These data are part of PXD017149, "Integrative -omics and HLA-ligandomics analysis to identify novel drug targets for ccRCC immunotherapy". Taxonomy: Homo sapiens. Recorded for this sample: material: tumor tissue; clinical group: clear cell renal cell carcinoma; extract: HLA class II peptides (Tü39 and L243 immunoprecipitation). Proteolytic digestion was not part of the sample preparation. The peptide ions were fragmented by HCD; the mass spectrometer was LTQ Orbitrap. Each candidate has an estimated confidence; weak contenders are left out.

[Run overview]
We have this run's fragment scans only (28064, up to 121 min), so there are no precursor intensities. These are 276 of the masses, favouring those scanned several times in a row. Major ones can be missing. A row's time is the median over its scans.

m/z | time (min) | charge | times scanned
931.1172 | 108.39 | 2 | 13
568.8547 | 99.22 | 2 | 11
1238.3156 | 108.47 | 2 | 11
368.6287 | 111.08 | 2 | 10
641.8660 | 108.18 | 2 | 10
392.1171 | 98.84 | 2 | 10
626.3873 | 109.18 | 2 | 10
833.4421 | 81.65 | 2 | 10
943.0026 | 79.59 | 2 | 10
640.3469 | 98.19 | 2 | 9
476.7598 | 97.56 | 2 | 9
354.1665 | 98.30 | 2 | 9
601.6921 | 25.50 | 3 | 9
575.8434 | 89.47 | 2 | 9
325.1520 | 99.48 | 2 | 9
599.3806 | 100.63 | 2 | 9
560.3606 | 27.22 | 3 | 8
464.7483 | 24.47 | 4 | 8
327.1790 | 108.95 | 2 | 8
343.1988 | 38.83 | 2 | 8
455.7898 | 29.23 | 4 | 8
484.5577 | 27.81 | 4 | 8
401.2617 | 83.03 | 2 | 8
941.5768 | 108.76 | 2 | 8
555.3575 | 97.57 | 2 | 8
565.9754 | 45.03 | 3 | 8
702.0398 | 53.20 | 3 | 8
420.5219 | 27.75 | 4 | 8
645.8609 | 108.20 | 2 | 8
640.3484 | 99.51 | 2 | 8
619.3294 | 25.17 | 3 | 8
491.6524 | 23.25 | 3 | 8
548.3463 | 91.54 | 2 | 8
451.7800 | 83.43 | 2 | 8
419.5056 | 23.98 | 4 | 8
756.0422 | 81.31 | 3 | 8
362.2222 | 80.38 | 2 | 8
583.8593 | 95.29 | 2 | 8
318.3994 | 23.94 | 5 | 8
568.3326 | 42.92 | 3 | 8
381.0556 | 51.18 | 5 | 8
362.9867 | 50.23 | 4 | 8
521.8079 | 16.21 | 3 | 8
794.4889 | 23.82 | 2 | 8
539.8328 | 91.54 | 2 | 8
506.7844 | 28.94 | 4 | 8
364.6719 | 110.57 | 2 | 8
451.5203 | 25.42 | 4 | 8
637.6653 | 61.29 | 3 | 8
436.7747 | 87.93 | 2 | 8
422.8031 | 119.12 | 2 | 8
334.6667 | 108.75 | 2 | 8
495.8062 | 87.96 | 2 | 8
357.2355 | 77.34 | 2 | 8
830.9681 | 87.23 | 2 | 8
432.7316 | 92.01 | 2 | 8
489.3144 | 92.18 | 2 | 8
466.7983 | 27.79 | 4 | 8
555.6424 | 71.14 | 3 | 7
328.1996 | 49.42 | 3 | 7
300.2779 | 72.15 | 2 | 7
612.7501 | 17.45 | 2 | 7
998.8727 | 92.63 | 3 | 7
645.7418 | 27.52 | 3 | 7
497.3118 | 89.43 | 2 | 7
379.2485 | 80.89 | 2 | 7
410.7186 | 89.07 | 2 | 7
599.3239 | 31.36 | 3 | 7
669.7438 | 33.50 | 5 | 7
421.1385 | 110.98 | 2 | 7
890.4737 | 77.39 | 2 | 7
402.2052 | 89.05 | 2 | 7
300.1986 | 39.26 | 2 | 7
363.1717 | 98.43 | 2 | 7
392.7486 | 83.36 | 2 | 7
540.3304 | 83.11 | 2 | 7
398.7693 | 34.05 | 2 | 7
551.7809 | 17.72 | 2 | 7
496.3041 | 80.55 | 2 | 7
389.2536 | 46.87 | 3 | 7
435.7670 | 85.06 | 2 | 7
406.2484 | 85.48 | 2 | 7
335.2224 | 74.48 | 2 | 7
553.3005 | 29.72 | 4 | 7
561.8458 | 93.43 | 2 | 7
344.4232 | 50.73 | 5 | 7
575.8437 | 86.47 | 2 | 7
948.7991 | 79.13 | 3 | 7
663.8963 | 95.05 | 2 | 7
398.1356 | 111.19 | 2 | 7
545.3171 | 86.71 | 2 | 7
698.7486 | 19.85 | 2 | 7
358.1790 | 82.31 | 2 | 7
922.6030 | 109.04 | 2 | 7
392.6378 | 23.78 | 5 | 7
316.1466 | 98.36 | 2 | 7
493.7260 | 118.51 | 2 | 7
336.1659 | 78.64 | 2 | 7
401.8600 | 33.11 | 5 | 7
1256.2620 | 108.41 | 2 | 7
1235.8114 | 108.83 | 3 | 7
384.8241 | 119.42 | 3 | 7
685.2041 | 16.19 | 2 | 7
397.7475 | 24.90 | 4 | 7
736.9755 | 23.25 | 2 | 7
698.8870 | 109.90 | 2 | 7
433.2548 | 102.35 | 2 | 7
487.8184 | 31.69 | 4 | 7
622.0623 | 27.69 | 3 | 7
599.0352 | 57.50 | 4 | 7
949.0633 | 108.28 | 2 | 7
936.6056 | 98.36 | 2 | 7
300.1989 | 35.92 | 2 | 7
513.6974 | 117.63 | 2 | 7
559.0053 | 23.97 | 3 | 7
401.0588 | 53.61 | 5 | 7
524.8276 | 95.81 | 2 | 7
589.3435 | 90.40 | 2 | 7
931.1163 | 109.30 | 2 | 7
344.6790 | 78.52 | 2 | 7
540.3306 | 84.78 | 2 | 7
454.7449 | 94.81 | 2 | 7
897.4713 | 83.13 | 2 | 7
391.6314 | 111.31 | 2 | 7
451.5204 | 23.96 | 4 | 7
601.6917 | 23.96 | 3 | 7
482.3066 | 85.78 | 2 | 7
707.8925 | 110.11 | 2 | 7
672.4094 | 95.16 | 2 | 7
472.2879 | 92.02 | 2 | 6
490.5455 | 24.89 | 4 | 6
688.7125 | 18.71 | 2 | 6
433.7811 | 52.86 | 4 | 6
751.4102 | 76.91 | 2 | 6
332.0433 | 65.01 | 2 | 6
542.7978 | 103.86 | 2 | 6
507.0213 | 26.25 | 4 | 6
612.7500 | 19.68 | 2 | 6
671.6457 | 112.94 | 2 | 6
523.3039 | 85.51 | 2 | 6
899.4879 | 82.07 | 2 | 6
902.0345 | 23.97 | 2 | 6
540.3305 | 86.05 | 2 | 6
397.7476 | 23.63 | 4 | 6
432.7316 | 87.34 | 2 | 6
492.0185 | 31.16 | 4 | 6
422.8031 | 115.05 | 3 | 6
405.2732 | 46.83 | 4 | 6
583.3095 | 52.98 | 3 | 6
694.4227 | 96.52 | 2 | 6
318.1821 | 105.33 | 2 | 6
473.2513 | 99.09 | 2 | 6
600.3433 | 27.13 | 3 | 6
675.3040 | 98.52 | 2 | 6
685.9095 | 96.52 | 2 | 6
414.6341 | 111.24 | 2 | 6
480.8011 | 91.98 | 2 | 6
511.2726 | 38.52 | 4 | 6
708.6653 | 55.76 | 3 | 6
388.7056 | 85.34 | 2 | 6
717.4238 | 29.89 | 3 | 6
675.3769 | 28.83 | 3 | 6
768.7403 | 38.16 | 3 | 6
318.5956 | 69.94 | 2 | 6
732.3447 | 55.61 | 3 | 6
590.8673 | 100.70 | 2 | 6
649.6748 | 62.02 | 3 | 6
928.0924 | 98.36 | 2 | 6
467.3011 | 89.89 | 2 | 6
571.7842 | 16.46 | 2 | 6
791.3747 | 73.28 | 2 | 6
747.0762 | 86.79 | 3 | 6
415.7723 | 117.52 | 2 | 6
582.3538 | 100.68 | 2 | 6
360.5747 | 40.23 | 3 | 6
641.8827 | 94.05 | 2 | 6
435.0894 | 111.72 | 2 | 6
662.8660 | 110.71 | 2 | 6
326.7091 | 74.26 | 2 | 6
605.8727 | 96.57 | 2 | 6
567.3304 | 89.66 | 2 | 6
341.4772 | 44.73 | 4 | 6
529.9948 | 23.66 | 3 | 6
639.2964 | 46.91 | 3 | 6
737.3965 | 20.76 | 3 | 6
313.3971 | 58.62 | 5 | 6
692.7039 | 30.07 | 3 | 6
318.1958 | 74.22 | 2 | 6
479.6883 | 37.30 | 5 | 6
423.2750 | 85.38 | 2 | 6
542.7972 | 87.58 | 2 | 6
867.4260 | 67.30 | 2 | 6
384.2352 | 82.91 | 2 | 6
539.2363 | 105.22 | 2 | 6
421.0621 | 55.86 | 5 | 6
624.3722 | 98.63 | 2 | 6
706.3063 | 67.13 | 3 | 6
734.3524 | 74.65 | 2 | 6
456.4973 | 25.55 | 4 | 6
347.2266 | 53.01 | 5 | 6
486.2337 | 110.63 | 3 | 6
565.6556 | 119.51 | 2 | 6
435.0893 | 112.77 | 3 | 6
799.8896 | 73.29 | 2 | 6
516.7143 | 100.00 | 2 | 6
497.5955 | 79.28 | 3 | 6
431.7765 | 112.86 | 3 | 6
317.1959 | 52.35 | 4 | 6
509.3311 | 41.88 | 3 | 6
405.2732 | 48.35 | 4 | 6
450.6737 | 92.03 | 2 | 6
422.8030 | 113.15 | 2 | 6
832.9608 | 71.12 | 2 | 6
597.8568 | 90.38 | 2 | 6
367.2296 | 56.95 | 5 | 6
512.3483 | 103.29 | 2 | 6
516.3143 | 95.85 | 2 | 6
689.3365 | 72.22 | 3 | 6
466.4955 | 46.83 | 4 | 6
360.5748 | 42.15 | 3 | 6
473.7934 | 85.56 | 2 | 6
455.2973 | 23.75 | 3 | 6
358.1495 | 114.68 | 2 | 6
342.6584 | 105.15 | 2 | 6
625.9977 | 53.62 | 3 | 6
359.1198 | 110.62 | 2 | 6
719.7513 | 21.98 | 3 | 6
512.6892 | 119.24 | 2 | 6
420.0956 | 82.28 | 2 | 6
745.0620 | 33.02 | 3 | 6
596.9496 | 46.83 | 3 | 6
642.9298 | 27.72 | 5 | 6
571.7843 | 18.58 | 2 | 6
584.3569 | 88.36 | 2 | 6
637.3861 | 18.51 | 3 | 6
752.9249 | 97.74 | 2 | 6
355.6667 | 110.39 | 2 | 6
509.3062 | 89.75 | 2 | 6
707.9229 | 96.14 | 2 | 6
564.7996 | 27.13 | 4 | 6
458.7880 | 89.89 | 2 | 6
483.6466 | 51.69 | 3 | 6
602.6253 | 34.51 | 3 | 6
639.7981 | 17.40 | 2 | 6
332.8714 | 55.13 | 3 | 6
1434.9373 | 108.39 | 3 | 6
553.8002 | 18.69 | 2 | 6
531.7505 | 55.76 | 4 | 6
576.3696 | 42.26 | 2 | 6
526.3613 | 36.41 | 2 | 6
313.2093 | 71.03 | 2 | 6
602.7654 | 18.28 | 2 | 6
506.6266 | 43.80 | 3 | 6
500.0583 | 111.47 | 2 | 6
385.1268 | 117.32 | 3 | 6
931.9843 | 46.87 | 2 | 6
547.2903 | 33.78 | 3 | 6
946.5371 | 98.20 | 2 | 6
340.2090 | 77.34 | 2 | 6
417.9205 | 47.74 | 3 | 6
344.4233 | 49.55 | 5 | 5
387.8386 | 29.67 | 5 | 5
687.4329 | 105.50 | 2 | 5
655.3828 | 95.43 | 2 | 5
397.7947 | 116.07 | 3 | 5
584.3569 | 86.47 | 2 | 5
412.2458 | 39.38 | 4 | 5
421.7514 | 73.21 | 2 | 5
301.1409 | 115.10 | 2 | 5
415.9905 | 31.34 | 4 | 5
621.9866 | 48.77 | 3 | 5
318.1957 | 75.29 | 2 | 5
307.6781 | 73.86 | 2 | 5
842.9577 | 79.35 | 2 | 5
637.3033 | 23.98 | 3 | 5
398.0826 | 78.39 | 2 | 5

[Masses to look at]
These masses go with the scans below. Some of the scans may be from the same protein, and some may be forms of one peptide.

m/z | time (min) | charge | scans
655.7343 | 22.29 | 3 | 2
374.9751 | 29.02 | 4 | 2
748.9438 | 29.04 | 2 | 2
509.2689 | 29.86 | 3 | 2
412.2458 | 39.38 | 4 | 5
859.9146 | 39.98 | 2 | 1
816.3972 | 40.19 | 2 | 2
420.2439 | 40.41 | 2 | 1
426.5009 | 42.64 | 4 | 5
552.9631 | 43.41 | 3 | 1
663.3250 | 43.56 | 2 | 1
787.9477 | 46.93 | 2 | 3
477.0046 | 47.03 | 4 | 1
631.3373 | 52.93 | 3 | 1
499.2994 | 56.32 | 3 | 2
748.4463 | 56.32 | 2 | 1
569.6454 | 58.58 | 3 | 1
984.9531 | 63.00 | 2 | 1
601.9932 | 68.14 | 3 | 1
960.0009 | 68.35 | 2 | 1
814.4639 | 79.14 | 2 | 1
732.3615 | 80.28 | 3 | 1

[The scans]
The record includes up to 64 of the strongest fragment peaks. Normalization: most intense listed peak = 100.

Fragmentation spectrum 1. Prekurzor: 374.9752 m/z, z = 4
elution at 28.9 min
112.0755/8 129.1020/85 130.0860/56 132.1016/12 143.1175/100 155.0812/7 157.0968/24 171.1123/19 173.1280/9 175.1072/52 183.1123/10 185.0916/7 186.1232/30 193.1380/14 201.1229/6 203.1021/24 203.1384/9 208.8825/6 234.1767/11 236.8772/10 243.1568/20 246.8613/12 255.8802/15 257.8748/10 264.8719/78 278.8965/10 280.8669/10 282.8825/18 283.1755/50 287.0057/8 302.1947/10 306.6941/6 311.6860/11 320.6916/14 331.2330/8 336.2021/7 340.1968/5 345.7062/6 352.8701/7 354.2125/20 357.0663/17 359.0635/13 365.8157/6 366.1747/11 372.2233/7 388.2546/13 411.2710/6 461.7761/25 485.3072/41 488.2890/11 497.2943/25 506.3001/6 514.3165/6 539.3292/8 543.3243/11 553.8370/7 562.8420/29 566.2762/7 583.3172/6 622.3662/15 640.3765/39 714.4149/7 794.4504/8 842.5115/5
Explained peaks: 132.1016 = y1; 143.1175 = a2; 171.1123 = b2; 203.1384 = y2; 243.1568 = y5++; 283.1755 = PGK internal; 331.2330 = y3; 354.2125 = PGKA internal; 388.2546 = y4; 411.2710 = PGKK internal; 485.3072 = y5; 514.3165 = y11++; 539.3292 = PGKKGA internal; 553.8370 = y12-H2O++; 562.8420 = y12++; 714.4149 = y8; 842.5115 = y9
Possible sequences: {"AVTTPGKKGATPGKAL": 0.99}

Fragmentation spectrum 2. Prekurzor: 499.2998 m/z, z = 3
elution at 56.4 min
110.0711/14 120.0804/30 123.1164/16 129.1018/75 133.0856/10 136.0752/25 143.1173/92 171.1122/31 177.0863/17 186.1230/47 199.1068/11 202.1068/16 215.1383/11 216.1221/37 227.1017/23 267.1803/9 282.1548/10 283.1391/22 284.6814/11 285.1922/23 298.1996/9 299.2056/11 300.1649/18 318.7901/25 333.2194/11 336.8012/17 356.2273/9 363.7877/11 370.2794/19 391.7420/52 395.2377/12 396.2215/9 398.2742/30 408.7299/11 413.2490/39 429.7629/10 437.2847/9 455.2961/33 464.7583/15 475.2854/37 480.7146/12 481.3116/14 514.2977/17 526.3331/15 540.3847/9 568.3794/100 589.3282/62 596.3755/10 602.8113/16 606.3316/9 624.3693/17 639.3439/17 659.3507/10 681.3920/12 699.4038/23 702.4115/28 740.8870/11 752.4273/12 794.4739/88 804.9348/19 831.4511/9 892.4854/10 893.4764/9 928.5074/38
Explained peaks: 143.1173 = a2; 171.1122 = b2; 177.0863 = y2; 285.1922 = VGK internal; 299.2056 = GKL internal; 300.1649 = NGK internal; 333.2194 = b7++; 356.2273 = b4; 398.2742 = GKVI internal; 413.2490 = LNGK internal; 437.2847 = b5-H2O; 455.2961 = b5; 464.7583 = y9++; 475.2854 = y5; 540.3847 = a6; 568.3794 = b6; 589.3282 = y6; 639.3439 = PELNGK internal; 702.4115 = y7; 794.4739 = b8; 831.4511 = y8; 928.5074 = y9
Possible sequences: {"AVGKVIPELNGKLTG": 0.99}

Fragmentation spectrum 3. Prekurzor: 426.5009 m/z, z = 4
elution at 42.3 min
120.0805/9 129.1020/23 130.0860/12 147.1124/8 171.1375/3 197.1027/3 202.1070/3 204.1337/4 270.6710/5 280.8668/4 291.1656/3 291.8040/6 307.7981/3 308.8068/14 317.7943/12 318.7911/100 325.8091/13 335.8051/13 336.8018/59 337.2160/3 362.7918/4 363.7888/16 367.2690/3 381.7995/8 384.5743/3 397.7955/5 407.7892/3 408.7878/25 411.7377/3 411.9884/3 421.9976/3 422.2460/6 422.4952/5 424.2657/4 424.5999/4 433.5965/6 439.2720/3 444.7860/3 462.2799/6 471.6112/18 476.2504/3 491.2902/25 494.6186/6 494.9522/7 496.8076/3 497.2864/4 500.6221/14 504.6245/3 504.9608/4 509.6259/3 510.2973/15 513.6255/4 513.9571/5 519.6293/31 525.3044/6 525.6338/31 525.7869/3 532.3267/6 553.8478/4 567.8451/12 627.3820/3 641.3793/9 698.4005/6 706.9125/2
Explained peaks: 120.0805 = Imm-F; 129.1020 = y1-H2O; 130.0860 = y1-NH3; 147.1124 = y1; 197.1027 = b2-NH3; 204.1337 = y2; 270.6710 = b5++; 291.1656 = y3; 337.2160 = b9+++; 384.5743 = b11+++; 421.9976 = precursor-H2O++++; 422.2460 = precursor-NH3++++; 422.4952 = precursor-NH3++++ M+1; 433.5965 = b12+++; 471.6112 = b13+++; 476.2504 = y9++; 496.8076 = b9-NH3++; 497.2864 = y14+++; 500.6221 = b14+++; 519.6293 = b15+++; 525.7869 = y10++; 532.3267 = b10-NH3++; 567.8451 = b11-NH3++; 641.3793 = b12-NH3++; 698.4005 = b13-NH3++; 706.9125 = b13++
Possible sequences: {"GRIGRLVTRAAFNSGK": 0.99}

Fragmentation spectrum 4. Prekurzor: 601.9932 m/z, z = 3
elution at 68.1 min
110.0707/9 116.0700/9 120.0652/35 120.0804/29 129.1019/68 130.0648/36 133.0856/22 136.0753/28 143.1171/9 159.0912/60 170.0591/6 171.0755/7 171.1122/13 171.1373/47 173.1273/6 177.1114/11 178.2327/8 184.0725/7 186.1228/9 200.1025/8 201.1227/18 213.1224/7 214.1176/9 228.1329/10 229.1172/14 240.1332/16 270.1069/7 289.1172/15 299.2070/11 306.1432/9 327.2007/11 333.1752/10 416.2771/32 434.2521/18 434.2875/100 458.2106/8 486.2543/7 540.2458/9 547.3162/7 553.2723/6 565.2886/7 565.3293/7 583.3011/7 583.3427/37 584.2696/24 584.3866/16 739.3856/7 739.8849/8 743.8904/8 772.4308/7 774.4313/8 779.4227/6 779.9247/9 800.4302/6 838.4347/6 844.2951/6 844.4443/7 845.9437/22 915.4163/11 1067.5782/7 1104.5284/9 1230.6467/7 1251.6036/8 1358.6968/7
Explained peaks: 110.0707 = Imm-H; 120.0804 = Imm-F; 136.0753 = Imm-Y; 143.1171 = a2; 171.1122 = b2; 228.1329 = b3; 299.2070 = a4; 327.2007 = b4; 333.1752 = y3; 739.3856 = y12++; 739.8849 = y12++ M+1; 779.9247 = y13-H2O++; 838.4347 = y7; 845.9437 = y15++; 1067.5782 = b10; 1104.5284 = y9; 1251.6036 = y10
Possible sequences: {"IGGVILFHETLYQKAD": 0.99}

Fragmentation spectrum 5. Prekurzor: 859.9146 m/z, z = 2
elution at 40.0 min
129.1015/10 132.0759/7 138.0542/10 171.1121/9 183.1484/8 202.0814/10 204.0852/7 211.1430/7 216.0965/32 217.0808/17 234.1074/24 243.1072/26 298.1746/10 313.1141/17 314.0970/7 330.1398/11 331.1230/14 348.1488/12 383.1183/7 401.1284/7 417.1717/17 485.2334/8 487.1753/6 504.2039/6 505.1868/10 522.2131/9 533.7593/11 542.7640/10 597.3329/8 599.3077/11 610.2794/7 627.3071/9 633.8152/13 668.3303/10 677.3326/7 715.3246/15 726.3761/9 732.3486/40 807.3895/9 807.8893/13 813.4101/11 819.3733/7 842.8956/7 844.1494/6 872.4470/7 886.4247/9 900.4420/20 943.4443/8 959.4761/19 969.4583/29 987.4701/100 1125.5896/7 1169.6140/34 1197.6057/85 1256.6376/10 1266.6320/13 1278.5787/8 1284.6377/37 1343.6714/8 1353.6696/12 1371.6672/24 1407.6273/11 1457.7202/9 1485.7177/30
Explained peaks: 171.1121 = a2; 183.1484 = PI-CO internal; 202.0814 = SN internal; 211.1430 = PI internal; 216.0965 = y2-H2O; 217.0808 = y2-NH3; 234.1074 = y2; 243.1072 = NQ internal; 298.1746 = SPL internal; 330.1398 = y3-H2O; 331.1230 = y3-NH3; 348.1488 = y3; 417.1717 = y4-H2O; 485.2334 = b9-H2O++; 504.2039 = y5-H2O; 505.1868 = y5-NH3; 522.2131 = y5; 533.7593 = b10-H2O++; 542.7640 = b10++; 597.3329 = b5; 599.3077 = b11++; 627.3071 = PLSSNQ internal; 633.8152 = b12-H2O++; 677.3326 = b13-H2O++; 715.3246 = y7-NH3; 726.3761 = b6; 732.3486 = y7; 807.3895 = b15++; 807.8893 = b15++ M+1; 813.4101 = b7; 819.3733 = y8; 872.4470 = a8; 900.4420 = b8; 959.4761 = a9; 969.4583 = b9-H2O; 987.4701 = b9; 1169.6140 = a11; 1197.6057 = b11; 1256.6376 = a12; 1266.6320 = b12-H2O; 1278.5787 = y12; 1284.6377 = b12; 1343.6714 = a13; 1353.6696 = b13-H2O; 1371.6672 = b13; 1407.6273 = y13; 1457.7202 = a14; 1485.7177 = b14
Possible sequences: {"TPIERESSSPLSSNQS": 0.99}

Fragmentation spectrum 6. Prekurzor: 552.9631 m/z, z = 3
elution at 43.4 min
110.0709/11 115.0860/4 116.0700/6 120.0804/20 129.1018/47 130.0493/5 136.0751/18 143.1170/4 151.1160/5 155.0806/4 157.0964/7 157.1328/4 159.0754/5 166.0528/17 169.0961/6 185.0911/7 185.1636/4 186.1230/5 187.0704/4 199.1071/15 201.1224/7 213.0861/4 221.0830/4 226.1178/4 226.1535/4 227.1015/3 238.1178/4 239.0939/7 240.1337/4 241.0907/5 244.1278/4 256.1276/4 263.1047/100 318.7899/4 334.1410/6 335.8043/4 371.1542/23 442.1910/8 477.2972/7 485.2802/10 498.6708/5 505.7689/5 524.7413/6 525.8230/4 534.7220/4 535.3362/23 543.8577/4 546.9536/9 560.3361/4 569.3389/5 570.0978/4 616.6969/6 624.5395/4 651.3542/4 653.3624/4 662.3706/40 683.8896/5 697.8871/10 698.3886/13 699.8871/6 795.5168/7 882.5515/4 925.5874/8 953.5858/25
Explained peaks: 166.0528 = y1; 199.1071 = y2-CH4SO; 238.1178 = SAP-H2O internal; 256.1276 = SAP internal; 263.1047 = y2; 334.1410 = y3; 371.1542 = PSAD internal; 442.1910 = PSADA internal; 477.2972 = b10++; 525.8230 = b11++; 546.9536 = precursor-H2O+++; 560.3361 = b12-H2O++; 569.3389 = b12++; 653.3624 = b14-H2O++; 662.3706 = b14++; 697.8871 = b15++; 698.3886 = b15++ M+1; 795.5168 = b8; 882.5515 = b9; 925.5874 = a10; 953.5858 = b10
Possible sequences: {"GGAKRVIISAPSADAPM(ox)": 0.99}

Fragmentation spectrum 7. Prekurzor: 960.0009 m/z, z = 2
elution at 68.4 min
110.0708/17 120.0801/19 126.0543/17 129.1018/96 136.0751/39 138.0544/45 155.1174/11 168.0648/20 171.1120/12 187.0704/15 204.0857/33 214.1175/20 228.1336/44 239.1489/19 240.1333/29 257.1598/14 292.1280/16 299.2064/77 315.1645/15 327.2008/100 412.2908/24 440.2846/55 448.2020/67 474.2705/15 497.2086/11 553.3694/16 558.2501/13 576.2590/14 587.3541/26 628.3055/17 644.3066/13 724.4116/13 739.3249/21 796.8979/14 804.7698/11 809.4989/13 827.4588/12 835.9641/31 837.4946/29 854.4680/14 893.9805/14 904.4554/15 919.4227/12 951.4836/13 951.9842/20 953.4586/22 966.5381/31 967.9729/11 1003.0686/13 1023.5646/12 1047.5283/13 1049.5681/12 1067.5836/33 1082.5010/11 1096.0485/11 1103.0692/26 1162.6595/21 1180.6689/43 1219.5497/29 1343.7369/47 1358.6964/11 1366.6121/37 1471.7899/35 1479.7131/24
Relative to scan 4, this peptide measures about 115.03 Da heavier. The peaks in common include that scan's b2, b3, b4 and b10. Shifted by that mass, divided by the ion's charge: scan 4's y3 to 448.2020 (y4 here), y7 to 953.4586 (y8 here), y9 to 1219.5497 (y10 here), y10 to 1366.6121 (y11 here), y12++ to 796.8979 (y13++ here).
Explained peaks: 110.0708 = Imm-H; 120.0801 = Imm-F; 136.0751 = Imm-Y; 171.1120 = b2; 187.0704 = AD internal; 214.1175 = GGV internal; 228.1336 = b3; 257.1598 = QK internal; 292.1280 = YQ internal; 299.2064 = a4; 315.1645 = KAD internal; 327.2008 = b4; 412.2908 = a5; 440.2846 = b5; 448.2020 = y4; 553.3694 = b6; 558.2501 = y5-H2O; 576.2590 = y5; 739.3249 = y6; 796.8979 = y13++; 809.4989 = a8; 827.4588 = b15-NH3++; 835.9641 = b15++; 837.4946 = b8; 951.4836 = precursor-NH3++; 951.9842 = precursor-NH3++ M+1; 953.4586 = y8; 966.5381 = b9; 1049.5681 = b10-H2O; 1067.5836 = b10; 1082.5010 = y9; 1162.6595 = b11-H2O; 1180.6689 = b11; 1219.5497 = y10; 1343.7369 = b12; 1366.6121 = y11; 1471.7899 = b13; 1479.7131 = y12
Possible sequences: {"IGGVILFHETLYQKADD": 0.99}

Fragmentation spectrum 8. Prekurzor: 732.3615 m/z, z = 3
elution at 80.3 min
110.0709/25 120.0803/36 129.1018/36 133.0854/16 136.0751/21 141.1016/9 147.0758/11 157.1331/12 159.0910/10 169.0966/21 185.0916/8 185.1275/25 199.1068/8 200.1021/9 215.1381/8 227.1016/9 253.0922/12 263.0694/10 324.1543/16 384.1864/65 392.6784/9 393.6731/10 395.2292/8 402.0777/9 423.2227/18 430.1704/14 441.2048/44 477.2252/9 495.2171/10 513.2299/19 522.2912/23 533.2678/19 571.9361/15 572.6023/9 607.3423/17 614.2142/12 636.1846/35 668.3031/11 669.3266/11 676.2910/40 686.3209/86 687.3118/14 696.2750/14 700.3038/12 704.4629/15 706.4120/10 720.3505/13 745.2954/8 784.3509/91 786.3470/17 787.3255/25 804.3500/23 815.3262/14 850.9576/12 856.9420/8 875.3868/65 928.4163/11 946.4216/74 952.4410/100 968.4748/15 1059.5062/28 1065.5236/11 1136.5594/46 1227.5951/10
Explained peaks: 110.0709 = Imm-H; 136.0751 = Imm-Y; 141.1016 = AP-CO internal; 157.1331 = a2; 169.0966 = AP internal; 185.1275 = b2; 199.1068 = PE-CO internal; 200.1021 = AQ internal; 227.1016 = PE internal; 253.0922 = HD internal; 263.0694 = M(ox)D internal; 324.1543 = PPE internal; 384.1864 = y3; 393.6731 = y6-H2O++; 423.2227 = PPEV internal; 430.1704 = YEH internal; 495.2171 = y4-H2O; 513.2299 = y4; 522.2912 = PPEVV internal; 607.3423 = b6; 669.3266 = PPEVVM(ox) internal; 676.2910 = y5; 706.4120 = b7; 787.3255 = y6-NH3; 804.3500 = y6; 875.3868 = y7; 928.4163 = y8-H2O; 946.4216 = y8; 968.4748 = b9; 1059.5062 = y9; 1065.5236 = b10; 1136.5594 = b11; 1227.5951 = y11
Possible sequences: {"LAPPEVVM(ox)DPALAAQYEHDL": 0.99}

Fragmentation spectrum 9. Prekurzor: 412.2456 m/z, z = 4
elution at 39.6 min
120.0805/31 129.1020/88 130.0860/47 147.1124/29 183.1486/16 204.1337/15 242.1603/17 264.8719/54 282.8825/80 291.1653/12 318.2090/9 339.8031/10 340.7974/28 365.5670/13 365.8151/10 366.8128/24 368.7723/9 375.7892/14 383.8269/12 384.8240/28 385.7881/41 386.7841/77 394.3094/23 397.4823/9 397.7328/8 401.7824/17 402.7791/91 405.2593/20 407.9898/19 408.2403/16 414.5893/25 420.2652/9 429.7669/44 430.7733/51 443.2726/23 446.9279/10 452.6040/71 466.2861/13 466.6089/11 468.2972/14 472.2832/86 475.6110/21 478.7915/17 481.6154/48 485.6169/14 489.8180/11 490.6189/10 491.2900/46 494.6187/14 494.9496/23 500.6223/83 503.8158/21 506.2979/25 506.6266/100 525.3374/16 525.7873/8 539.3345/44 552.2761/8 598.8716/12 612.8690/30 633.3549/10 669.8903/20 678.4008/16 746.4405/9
Against scan 3, the neutral mass is about 57.02 Da lighter. Shared peaks include scan 3's y1, y2, y3 and y10++. Shifted by that mass, divided by the ion's charge: that scan's b5++ to 242.1603 (b4++ here), b9+++ to 318.2090 (b8+++ here), b11+++ to 365.5670 (b10+++ here), b12+++ to 414.5893 (b11+++ here), b13++ to 678.4008 (b12++ here).
Explained peaks: 120.0805 = Imm-F; 129.1020 = y1-H2O; 130.0860 = y1-NH3; 147.1124 = y1; 204.1337 = y2; 242.1603 = b4++; 291.1653 = y3; 318.2090 = b8+++; 365.5670 = b10+++; 407.9898 = precursor-NH3++++; 408.2403 = precursor-NH3++++ M+1; 414.5893 = b11+++; 452.6040 = b12+++; 466.2861 = b4-NH3; 468.2972 = b8-NH3++; 481.6154 = b13+++; 500.6223 = b14+++; 503.8158 = b9-NH3++; 525.7873 = y10++; 539.3345 = b10-NH3++; 552.2761 = y5; 612.8690 = b11-NH3++; 669.8903 = b12-NH3++; 678.4008 = b12++
Possible sequences: {"RIGRLVTRAAFNSGK": 0.99}

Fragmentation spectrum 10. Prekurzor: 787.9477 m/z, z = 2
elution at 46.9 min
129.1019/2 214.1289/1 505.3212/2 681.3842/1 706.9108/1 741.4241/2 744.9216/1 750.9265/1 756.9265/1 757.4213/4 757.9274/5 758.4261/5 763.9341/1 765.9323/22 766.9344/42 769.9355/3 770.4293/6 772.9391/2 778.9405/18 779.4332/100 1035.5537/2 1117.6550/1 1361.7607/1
Explained peaks: 214.1289 = b2; 505.3212 = b9++; 681.3842 = y13++; 706.9108 = b13++; 741.4241 = b14-H2O++; 750.9265 = y14-NH3++; 778.9405 = precursor-H2O++; 779.4332 = precursor-NH3++; 1035.5537 = y10; 1361.7607 = y13
Possible sequences: {"GRIGRLVTRAAFNSG": 0.90}

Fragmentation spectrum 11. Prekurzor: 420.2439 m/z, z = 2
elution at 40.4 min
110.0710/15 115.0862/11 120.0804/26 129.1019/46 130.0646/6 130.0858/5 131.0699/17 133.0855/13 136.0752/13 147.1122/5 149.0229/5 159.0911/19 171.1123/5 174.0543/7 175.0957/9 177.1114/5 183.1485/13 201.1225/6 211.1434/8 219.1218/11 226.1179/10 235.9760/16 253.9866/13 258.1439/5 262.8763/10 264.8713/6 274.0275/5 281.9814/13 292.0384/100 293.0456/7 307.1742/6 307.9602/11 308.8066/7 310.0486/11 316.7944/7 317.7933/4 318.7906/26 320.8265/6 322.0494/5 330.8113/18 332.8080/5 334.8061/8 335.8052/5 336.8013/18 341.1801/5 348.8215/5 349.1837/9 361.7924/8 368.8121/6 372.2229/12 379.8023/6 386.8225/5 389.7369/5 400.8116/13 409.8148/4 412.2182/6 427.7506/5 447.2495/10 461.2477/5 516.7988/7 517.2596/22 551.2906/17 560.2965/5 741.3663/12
Explained peaks: no assignments
Possible sequences: not identified

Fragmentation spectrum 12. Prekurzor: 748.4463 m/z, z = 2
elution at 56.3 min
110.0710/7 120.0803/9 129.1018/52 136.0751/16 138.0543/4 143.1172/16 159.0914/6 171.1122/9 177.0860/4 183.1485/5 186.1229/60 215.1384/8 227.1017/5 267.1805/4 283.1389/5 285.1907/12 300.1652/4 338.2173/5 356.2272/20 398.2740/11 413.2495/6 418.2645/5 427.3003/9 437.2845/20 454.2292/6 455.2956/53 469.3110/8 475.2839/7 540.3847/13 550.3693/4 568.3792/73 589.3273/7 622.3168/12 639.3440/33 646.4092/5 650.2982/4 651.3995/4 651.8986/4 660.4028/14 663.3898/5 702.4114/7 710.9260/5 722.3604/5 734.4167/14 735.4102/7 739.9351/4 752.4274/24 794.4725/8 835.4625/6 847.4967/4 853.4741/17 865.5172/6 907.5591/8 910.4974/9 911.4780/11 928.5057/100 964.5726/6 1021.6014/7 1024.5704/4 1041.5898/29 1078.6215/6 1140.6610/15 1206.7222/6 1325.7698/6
The same neutral mass as scan 2, in a different charge state and at about the same time. Recurring here: that scan's b5, b6, b8, y2, y5, y6, y7 and y9.
Explained peaks: 143.1172 = a2; 171.1122 = b2; 177.0860 = y2; 186.1229 = GK internal; 215.1384 = LT internal; 227.1017 = PE internal; 285.1907 = VGK internal; 300.1652 = NGK internal; 338.2173 = b4-H2O; 356.2272 = b4; 398.2740 = GKVI internal; 413.2495 = LNGK internal; 418.2645 = y4; 427.3003 = a5; 437.2845 = b5-H2O; 454.2292 = PELN internal; 455.2956 = b5; 475.2839 = y5; 540.3847 = a6; 550.3693 = b6-H2O; 568.3792 = b6; 589.3273 = y6; 639.3440 = PELNGK internal; 651.3995 = b13-H2O++; 651.8986 = b13-H2O++ M+1; 660.4028 = b13++; 663.3898 = y13++; 702.4114 = y7; 710.9260 = b14++; 739.9351 = precursor-NH3++; 794.4725 = b8; 907.5591 = b9; 910.4974 = y9-H2O; 911.4780 = y9-NH3; 928.5057 = y9; 1021.6014 = b10; 1024.5704 = y10-NH3; 1041.5898 = y10; 1078.6215 = b11; 1140.6610 = y11; 1206.7222 = b12; 1325.7698 = y13
Possible sequences: {"AVGKVIPELNGKLTG": 0.99}

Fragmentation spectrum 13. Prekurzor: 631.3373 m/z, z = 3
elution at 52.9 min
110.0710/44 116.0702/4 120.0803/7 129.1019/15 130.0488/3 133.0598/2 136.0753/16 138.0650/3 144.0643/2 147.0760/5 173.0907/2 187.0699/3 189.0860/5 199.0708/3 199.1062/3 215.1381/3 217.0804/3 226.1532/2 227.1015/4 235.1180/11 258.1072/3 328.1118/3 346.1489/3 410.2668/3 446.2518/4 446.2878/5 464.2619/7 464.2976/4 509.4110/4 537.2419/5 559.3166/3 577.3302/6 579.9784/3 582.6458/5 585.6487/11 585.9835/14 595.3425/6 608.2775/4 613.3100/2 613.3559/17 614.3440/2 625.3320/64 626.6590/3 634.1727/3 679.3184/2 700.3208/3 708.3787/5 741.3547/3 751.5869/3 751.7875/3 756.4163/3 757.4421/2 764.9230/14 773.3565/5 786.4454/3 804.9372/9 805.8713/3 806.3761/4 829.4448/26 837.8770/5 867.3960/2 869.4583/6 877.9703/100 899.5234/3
Explained peaks: 110.0710 = Imm-H; 130.0488 = y1-NH3; 147.0760 = y1; 187.0699 = GE internal; 199.1062 = PE-CO internal; 227.1015 = PE internal; 235.1180 = b2; 258.1072 = y2-H2O; 346.1489 = b3-H2O; 585.6487 = y16+++; 585.9835 = y16+++ M+1; 625.3320 = precursor-H2O+++; 708.3787 = y13++; 756.4163 = y14-NH3++; 764.9230 = y14++; 786.4454 = y7; 829.4448 = y15++; 869.4583 = y16-NH3++; 877.9703 = y16++; 899.5234 = y8
Possible sequences: {"HPELSRSGELAVRALEQ": 0.90}

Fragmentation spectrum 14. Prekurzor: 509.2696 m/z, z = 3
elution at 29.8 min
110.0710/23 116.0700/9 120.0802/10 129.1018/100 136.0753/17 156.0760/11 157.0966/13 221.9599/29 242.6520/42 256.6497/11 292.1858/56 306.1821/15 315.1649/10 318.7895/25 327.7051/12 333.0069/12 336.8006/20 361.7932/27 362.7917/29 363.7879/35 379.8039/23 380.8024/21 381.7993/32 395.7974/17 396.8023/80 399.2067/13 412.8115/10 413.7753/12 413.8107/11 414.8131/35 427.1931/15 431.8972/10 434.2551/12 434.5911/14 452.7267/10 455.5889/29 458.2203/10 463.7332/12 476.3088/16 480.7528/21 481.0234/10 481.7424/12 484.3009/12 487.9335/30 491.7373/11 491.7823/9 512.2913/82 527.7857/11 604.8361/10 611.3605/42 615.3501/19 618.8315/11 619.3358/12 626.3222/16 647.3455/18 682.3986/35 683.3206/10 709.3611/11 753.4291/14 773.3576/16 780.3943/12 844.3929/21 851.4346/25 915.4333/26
Explained peaks: 110.0710 = Imm-H; 256.6497 = b5++; 306.1821 = b6++; 399.2067 = b4; 427.1931 = y4; 458.2203 = y9++; 487.9335 = precursor-CH4SO+++; 512.2913 = b5; 611.3605 = b6; 618.8315 = b12++; 619.3358 = b12++ M+1; 626.3222 = y6; 647.3455 = b13++; 682.3986 = b7; 709.3611 = y7-CH4SO; 753.4291 = b8; 773.3576 = y7; 780.3943 = y8-CH4SO; 844.3929 = y8; 851.4346 = y9-CH4SO; 915.4333 = y9
Possible sequences: {"GARNIVAAM(ox)KAHGVD": 0.99}

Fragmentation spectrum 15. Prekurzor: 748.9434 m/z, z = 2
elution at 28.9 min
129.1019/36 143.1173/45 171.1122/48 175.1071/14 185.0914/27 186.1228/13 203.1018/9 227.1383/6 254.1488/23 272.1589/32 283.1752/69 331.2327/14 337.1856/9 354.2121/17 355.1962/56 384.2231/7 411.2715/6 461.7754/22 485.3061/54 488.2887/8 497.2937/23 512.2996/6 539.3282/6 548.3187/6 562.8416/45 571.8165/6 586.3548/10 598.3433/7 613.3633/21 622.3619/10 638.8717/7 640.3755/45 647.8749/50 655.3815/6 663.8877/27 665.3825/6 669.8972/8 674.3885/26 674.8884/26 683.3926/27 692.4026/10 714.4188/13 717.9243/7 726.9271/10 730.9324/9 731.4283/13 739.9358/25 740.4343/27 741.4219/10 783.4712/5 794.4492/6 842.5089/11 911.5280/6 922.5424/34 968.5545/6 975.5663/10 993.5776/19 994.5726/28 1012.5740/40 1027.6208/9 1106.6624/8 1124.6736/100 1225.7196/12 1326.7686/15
The same neutral mass as scan 1, in a different charge state and at about the same time. Recurring here: that scan's b2, y3, y5, y8, y9 and y12++.
Explained peaks: 143.1173 = a2; 171.1122 = b2; 175.1071 = TT-CO internal; 185.0914 = TT-H2O internal; 186.1228 = GK internal; 203.1018 = TT internal; 254.1488 = b3-H2O; 272.1589 = b3; 283.1752 = PGK internal; 331.2327 = y3; 354.2121 = PGKA internal; 355.1962 = b4-H2O; 384.2231 = TPGK internal; 411.2715 = PGKK internal; 485.3061 = y5; 539.3282 = PGKKGA internal; 562.8416 = y12++; 586.3548 = y6; 613.3633 = y13++; 638.8717 = b14-H2O++; 647.8749 = b14++; 663.8877 = y14++; 674.3885 = b15-H2O++; 674.8884 = b15-H2O++ M+1; 683.3926 = b15++; 714.4188 = y8; 739.9358 = precursor-H2O++; 740.4343 = precursor-NH3++; 783.4712 = b8; 842.5089 = y9; 911.5280 = b10; 994.5726 = b11-H2O; 1012.5740 = b11; 1027.6208 = y11; 1106.6624 = y12-H2O; 1124.6736 = y12; 1225.7196 = y13; 1326.7686 = y14
Possible sequences: {"AVTTPGKKGATPGKAL": 0.99}

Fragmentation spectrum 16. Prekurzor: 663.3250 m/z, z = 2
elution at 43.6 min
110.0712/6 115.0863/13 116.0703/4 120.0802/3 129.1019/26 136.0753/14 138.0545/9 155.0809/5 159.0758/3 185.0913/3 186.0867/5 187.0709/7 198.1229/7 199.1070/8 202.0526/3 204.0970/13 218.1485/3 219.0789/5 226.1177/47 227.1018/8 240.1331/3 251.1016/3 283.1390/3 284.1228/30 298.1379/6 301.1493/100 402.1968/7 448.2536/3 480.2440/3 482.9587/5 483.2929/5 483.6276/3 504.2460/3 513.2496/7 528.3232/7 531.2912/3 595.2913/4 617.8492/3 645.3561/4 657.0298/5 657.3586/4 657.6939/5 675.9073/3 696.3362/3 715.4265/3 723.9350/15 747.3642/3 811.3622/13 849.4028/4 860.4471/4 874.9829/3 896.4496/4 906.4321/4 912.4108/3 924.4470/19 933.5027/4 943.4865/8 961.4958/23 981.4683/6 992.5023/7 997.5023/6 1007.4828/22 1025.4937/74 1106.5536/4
Explained peaks: 136.0753 = Imm-Y; 186.0867 = y2-H2O; 187.0709 = y2-NH3; 198.1229 = PQ-CO internal; 199.1070 = TP internal; 204.0970 = y2; 226.1177 = PQ internal; 283.1390 = y3-H2O; 284.1228 = y3-NH3; 301.1493 = y3; 402.1968 = y4; 448.2536 = b4; 504.2460 = b9-H2O++; 513.2496 = b9++; 531.2912 = b5-CH4SO; 595.2913 = b5; 696.3362 = b6; 747.3642 = b7-CH4SO; 811.3622 = b7; 860.4471 = b8-CH4SO; 896.4496 = a8; 906.4321 = b8-H2O; 924.4470 = b8; 961.4958 = b9-CH4SO; 997.5023 = a9; 1007.4828 = b9-H2O; 1025.4937 = b9
Possible sequences: {"KGVYM(ox)TDITPQG": 0.99}

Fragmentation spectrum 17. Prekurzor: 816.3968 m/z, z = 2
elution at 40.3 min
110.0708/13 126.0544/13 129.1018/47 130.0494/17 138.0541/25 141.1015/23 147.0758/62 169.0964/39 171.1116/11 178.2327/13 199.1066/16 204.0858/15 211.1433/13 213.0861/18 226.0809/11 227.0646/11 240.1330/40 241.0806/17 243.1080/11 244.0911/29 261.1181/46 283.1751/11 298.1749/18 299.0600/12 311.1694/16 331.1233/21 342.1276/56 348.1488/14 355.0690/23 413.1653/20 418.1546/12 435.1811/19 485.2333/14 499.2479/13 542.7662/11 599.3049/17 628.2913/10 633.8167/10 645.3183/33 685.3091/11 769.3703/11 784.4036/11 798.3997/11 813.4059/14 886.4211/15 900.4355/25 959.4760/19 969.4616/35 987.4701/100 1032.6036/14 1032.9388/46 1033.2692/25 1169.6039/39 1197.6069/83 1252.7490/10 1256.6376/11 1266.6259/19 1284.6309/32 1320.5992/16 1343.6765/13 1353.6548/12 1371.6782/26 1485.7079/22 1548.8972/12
Relative to scan 5, the neutral mass is about 87.04 Da lighter. Shared peaks include that scan's b8, b9, b10++, b11, b11++, b12, b13 and b14. Moved by the same mass: scan 5's y2 to 147.0758 (y1 here), y3 to 261.1181 (y2 here), y5 to 435.1811 (y4 here), y7 to 645.3183 (y6 here), y13 to 1320.5992 (y12 here).
Explained peaks: 130.0494 = y1-NH3; 147.0758 = y1; 171.1116 = a2; 199.1066 = b2; 211.1433 = PI internal; 243.1080 = y2-H2O; 244.0911 = y2-NH3; 261.1181 = y2; 298.1749 = SPL internal; 331.1233 = y3-NH3; 348.1488 = y3; 418.1546 = y4-NH3; 435.1811 = y4; 485.2333 = b9-H2O++; 499.2479 = PLSSN internal; 542.7662 = b10++; 599.3049 = b11++; 628.2913 = y6-NH3; 633.8167 = b12-H2O++; 645.3183 = y6; 813.4059 = b7; 900.4355 = b8; 959.4760 = a9; 969.4616 = b9-H2O; 987.4701 = b9; 1169.6039 = a11; 1197.6069 = b11; 1256.6376 = a12; 1266.6259 = b12-H2O; 1284.6309 = b12; 1320.5992 = y12; 1343.6765 = a13; 1353.6548 = b13-H2O; 1371.6782 = b13; 1485.7079 = b14
Possible sequences: {"TPIERESSSPLSSNQ": 0.99}

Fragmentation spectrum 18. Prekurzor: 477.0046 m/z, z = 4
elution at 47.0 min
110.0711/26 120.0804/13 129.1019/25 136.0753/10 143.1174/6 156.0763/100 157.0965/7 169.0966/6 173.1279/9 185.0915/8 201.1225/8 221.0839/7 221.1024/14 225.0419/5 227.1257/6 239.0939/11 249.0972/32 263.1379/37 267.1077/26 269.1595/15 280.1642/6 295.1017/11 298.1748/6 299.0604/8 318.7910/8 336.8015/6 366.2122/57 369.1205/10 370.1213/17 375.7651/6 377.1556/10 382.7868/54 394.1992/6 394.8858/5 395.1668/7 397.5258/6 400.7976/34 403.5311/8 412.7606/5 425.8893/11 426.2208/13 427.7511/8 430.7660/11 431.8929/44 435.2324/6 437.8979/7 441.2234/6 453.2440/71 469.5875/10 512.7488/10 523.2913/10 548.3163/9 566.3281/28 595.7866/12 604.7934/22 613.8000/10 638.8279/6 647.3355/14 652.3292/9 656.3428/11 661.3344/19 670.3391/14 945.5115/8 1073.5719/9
Explained peaks: 110.0711 = Imm-H; 120.0804 = Imm-F; 156.0763 = y1; 157.0965 = PS-CO internal; 173.1279 = SL-CO internal; 185.0915 = PS internal; 201.1225 = SL internal; 227.1257 = y4++; 249.0972 = b2-H2O; 267.1077 = b2; 269.1595 = y2; 280.1642 = PSL-H2O internal; 298.1748 = PSL internal; 366.2122 = y3; 377.1556 = b3-H2O; 395.1668 = b3; 435.2324 = y4-H2O; 453.2440 = y4; 512.7488 = b8-H2O++; 548.3163 = y5-H2O; 566.3281 = y5; 604.7934 = b10-H2O++; 613.8000 = b10++; 661.3344 = b11-H2O++; 670.3391 = b11++
Possible sequences: {"EHQSFRKEPSLLSPLH": 0.99}

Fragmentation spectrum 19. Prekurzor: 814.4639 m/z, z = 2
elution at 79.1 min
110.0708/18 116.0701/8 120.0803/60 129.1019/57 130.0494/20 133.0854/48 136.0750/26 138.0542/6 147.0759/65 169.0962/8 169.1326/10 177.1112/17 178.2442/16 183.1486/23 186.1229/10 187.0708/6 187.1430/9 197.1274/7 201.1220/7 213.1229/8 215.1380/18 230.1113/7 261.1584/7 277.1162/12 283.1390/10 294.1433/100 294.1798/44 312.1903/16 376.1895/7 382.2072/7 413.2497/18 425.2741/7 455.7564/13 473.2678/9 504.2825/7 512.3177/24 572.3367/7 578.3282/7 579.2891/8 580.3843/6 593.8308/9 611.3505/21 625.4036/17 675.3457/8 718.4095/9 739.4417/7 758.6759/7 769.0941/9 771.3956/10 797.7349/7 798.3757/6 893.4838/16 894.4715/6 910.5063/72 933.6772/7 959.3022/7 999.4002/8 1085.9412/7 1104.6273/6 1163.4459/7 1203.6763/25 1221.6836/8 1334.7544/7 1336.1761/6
Explained peaks: 120.0803 = Imm-F; 130.0494 = y1-NH3; 147.0759 = y1; 186.1229 = GK internal; 187.1430 = IT-CO internal; 197.1274 = IT-H2O internal; 215.1380 = IT internal; 261.1584 = IF internal; 277.1162 = y2-NH3; 283.1390 = b3-NH3; 294.1433 = y2; 294.1798 = PIT-H2O internal; 312.1903 = PIT internal; 382.2072 = GNPI internal; 413.2497 = b4; 425.2741 = PITI internal; 455.7564 = b9++; 504.2825 = b10++; 512.3177 = b5; 611.3505 = b12++; 625.4036 = b6; 718.4095 = y6; 739.4417 = b7; 893.4838 = b9-NH3; 910.5063 = b9; 1203.6763 = b12-H2O; 1221.6836 = b12
Possible sequences: {"NGKLVINGNPITIFQ": 0.99}

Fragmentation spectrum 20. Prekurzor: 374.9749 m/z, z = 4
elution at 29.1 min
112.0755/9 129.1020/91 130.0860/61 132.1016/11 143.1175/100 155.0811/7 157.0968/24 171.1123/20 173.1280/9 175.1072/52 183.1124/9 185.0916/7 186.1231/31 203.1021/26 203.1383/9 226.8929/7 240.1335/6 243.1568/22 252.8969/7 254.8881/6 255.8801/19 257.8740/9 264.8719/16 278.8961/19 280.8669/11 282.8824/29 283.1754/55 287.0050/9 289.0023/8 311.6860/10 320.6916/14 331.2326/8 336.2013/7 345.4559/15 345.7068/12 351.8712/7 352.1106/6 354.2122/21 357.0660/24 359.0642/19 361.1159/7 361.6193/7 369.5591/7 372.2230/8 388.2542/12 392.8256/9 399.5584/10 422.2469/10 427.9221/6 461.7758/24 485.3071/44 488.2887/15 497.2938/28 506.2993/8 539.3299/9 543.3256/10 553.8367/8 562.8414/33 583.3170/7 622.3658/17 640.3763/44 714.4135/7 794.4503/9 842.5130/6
The same precursor as scan 1 and at about the same time. The peaks in common include scan 1's y2, y3, y4, y5, y5++, y8, y9 and y12++.
Explained peaks: 132.1016 = y1; 143.1175 = a2; 171.1123 = b2; 203.1383 = y2; 243.1568 = y5++; 283.1754 = PGK internal; 331.2326 = y3; 354.2122 = PGKA internal; 388.2542 = y4; 485.3071 = y5; 539.3299 = PGKKGA internal; 553.8367 = y12-H2O++; 562.8414 = y12++; 714.4135 = y8; 842.5130 = y9
Possible sequences: {"AVTTPGKKGATPGKAL": 0.99}

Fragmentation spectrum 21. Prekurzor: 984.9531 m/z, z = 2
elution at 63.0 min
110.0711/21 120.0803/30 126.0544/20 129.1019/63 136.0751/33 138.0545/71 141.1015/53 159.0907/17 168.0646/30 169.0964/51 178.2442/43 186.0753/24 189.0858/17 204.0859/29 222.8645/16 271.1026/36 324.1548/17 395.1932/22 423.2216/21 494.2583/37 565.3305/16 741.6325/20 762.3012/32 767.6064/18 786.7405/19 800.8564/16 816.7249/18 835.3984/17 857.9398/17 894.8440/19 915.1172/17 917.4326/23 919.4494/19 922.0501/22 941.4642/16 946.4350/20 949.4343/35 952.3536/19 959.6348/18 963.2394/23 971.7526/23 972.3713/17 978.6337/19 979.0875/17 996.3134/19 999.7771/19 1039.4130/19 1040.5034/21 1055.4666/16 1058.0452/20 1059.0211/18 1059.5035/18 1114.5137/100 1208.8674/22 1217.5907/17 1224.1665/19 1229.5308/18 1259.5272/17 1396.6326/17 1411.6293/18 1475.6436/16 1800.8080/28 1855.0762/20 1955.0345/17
Explained peaks: 110.0711 = Imm-H; 136.0751 = Imm-Y; 141.1015 = a2; 169.0964 = b2; 271.1026 = y2; 324.1548 = PPE internal; 395.1932 = b4; 423.2216 = PPEV internal; 494.2583 = b5; 762.3012 = y6; 917.4326 = y17-CH4SO++; 946.4350 = y8; 949.4343 = y17++; 1114.5137 = y10; 1229.5308 = y11; 1475.6436 = y13; 1800.8080 = y16
Possible sequences: {"APPEVVM(ox)DPALAAQYEHD": 0.99}

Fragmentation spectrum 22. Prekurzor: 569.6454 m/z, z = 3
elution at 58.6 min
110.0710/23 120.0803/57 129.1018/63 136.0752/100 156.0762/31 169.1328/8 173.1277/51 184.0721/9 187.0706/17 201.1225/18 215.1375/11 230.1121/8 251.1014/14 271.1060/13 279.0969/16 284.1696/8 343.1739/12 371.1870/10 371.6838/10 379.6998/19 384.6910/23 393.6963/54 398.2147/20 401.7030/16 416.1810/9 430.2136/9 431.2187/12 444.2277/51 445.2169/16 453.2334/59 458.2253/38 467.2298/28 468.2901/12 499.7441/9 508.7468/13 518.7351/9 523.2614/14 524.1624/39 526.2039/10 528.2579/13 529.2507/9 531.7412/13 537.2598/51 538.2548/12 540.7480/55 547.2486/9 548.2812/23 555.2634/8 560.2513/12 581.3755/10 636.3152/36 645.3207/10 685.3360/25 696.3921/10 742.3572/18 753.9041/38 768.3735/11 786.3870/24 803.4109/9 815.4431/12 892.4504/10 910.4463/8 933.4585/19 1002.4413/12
Explained peaks: 110.0710 = Imm-H; 136.0752 = Imm-Y; 156.0762 = y1; 173.1277 = a2; 201.1225 = b2; 284.1696 = y2; 343.1739 = DAR internal; 468.2901 = y4; 528.2579 = b9++; 555.2634 = b10-NH3++; 581.3755 = y5; 696.3921 = y12++; 753.9041 = y13++; 892.4504 = b8
Possible sequences: {"TVDARVYSYALALKH": 0.99}

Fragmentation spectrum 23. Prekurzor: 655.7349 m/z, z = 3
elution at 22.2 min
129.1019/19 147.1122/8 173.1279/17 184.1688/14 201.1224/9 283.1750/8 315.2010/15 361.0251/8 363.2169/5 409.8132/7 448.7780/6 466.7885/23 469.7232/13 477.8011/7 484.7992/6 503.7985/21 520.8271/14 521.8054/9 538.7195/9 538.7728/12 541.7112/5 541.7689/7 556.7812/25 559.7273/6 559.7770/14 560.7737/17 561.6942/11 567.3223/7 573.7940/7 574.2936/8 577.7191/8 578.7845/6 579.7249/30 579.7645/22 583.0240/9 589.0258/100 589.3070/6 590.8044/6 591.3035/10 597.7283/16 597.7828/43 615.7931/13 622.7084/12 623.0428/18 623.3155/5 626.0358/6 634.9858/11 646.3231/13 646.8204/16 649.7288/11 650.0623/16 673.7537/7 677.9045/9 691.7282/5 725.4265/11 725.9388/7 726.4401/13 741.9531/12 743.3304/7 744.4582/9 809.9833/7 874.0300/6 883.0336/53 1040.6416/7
Explained peaks: 129.1019 = y1-H2O; 147.1122 = y1; 173.1279 = a2; 201.1224 = b2; 283.1750 = PGK internal; 315.2010 = y3; 520.8271 = y10++; 589.0258 = y18+++; 622.7084 = y19+++; 623.0428 = y19+++ M+1; 649.7288 = precursor-H2O+++; 650.0623 = precursor-H2O+++ M+1; 677.9045 = y14++; 725.9388 = b15++; 741.9531 = y15++; 744.4582 = y7; 874.0300 = y18-H2O++; 883.0336 = y18++; 1040.6416 = y10
Possible sequences: {"VTPGKKAAATPAKKTVTPAK": 0.90}

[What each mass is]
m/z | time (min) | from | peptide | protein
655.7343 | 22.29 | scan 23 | VTPGKKAAATPAKKTVTPAK | NCL
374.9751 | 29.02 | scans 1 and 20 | AVTTPGKKGATPGKAL | NCL
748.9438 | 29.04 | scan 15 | AVTTPGKKGATPGKAL | NCL
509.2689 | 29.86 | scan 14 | GARNIVAAM(ox)KAHGVD | BLVRB
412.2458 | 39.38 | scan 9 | RIGRLVTRAAFNSGK | GAPDH
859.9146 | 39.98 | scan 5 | TPIERESSSPLSSNQS | IFNGR1
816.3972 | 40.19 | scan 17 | TPIERESSSPLSSNQ | IFNGR1
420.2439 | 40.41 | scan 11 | no label | -
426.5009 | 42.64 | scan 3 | GRIGRLVTRAAFNSGK | GAPDH
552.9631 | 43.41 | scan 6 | GGAKRVIISAPSADAPM(ox) | GAPDH
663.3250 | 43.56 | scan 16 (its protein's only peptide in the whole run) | KGVYM(ox)TDITPQG | PDZK1 (or a close relative) (rests on one peptide)
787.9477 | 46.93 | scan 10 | GRIGRLVTRAAFNSG | GAPDH
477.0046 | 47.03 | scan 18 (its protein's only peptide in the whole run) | EHQSFRKEPSLLSPLH | ARHGAP4 (rests on one peptide)
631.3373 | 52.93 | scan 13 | HPELSRSGELAVRALEQ | ACADVL
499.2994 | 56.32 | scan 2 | AVGKVIPELNGKLTG | GAPDH
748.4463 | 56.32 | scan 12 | AVGKVIPELNGKLTG | GAPDH
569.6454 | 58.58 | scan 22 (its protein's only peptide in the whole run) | TVDARVYSYALALKH | NUDT5 (rests on one peptide)
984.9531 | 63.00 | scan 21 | APPEVVM(ox)DPALAAQYEHD | RAN
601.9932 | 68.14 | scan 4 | IGGVILFHETLYQKAD | ALDOA
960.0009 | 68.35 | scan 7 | IGGVILFHETLYQKADD | ALDOA
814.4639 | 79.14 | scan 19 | NGKLVINGNPITIFQ | GAPDH
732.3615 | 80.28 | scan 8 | LAPPEVVM(ox)DPALAAQYEHDL | RAN

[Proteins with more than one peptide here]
- Scans 1, 15, 20 and 23: 2 peptides of Nucleolin (NCL, P19338). These scans cover residues 83-118 of its 710 residues.
- Scans 2, 3, 6, 9, 10, 12 and 19: 6 peptides of Glyceraldehyde-3-phosphate dehydrogenase (GAPDH, P04406). These scans cover residues 12-27, 64-78, 114-130 and 216-230 of its 335 residues.
- Scans 4 and 7: 2 peptides of Fructose-bisphosphate aldolase A (ALDOA, P04075). These scans cover residues 74-90 of its 364 residues.
- Scans 5 and 17: 2 peptides of Interferon gamma receptor 1 (IFNGR1, P15260). These scans cover residues 372-387 of its 489 residues.
- Scans 8 and 21: 2 peptides of GTP-binding nuclear protein Ran (RAN, P62826). These scans cover residues 182-201 of its 216 residues.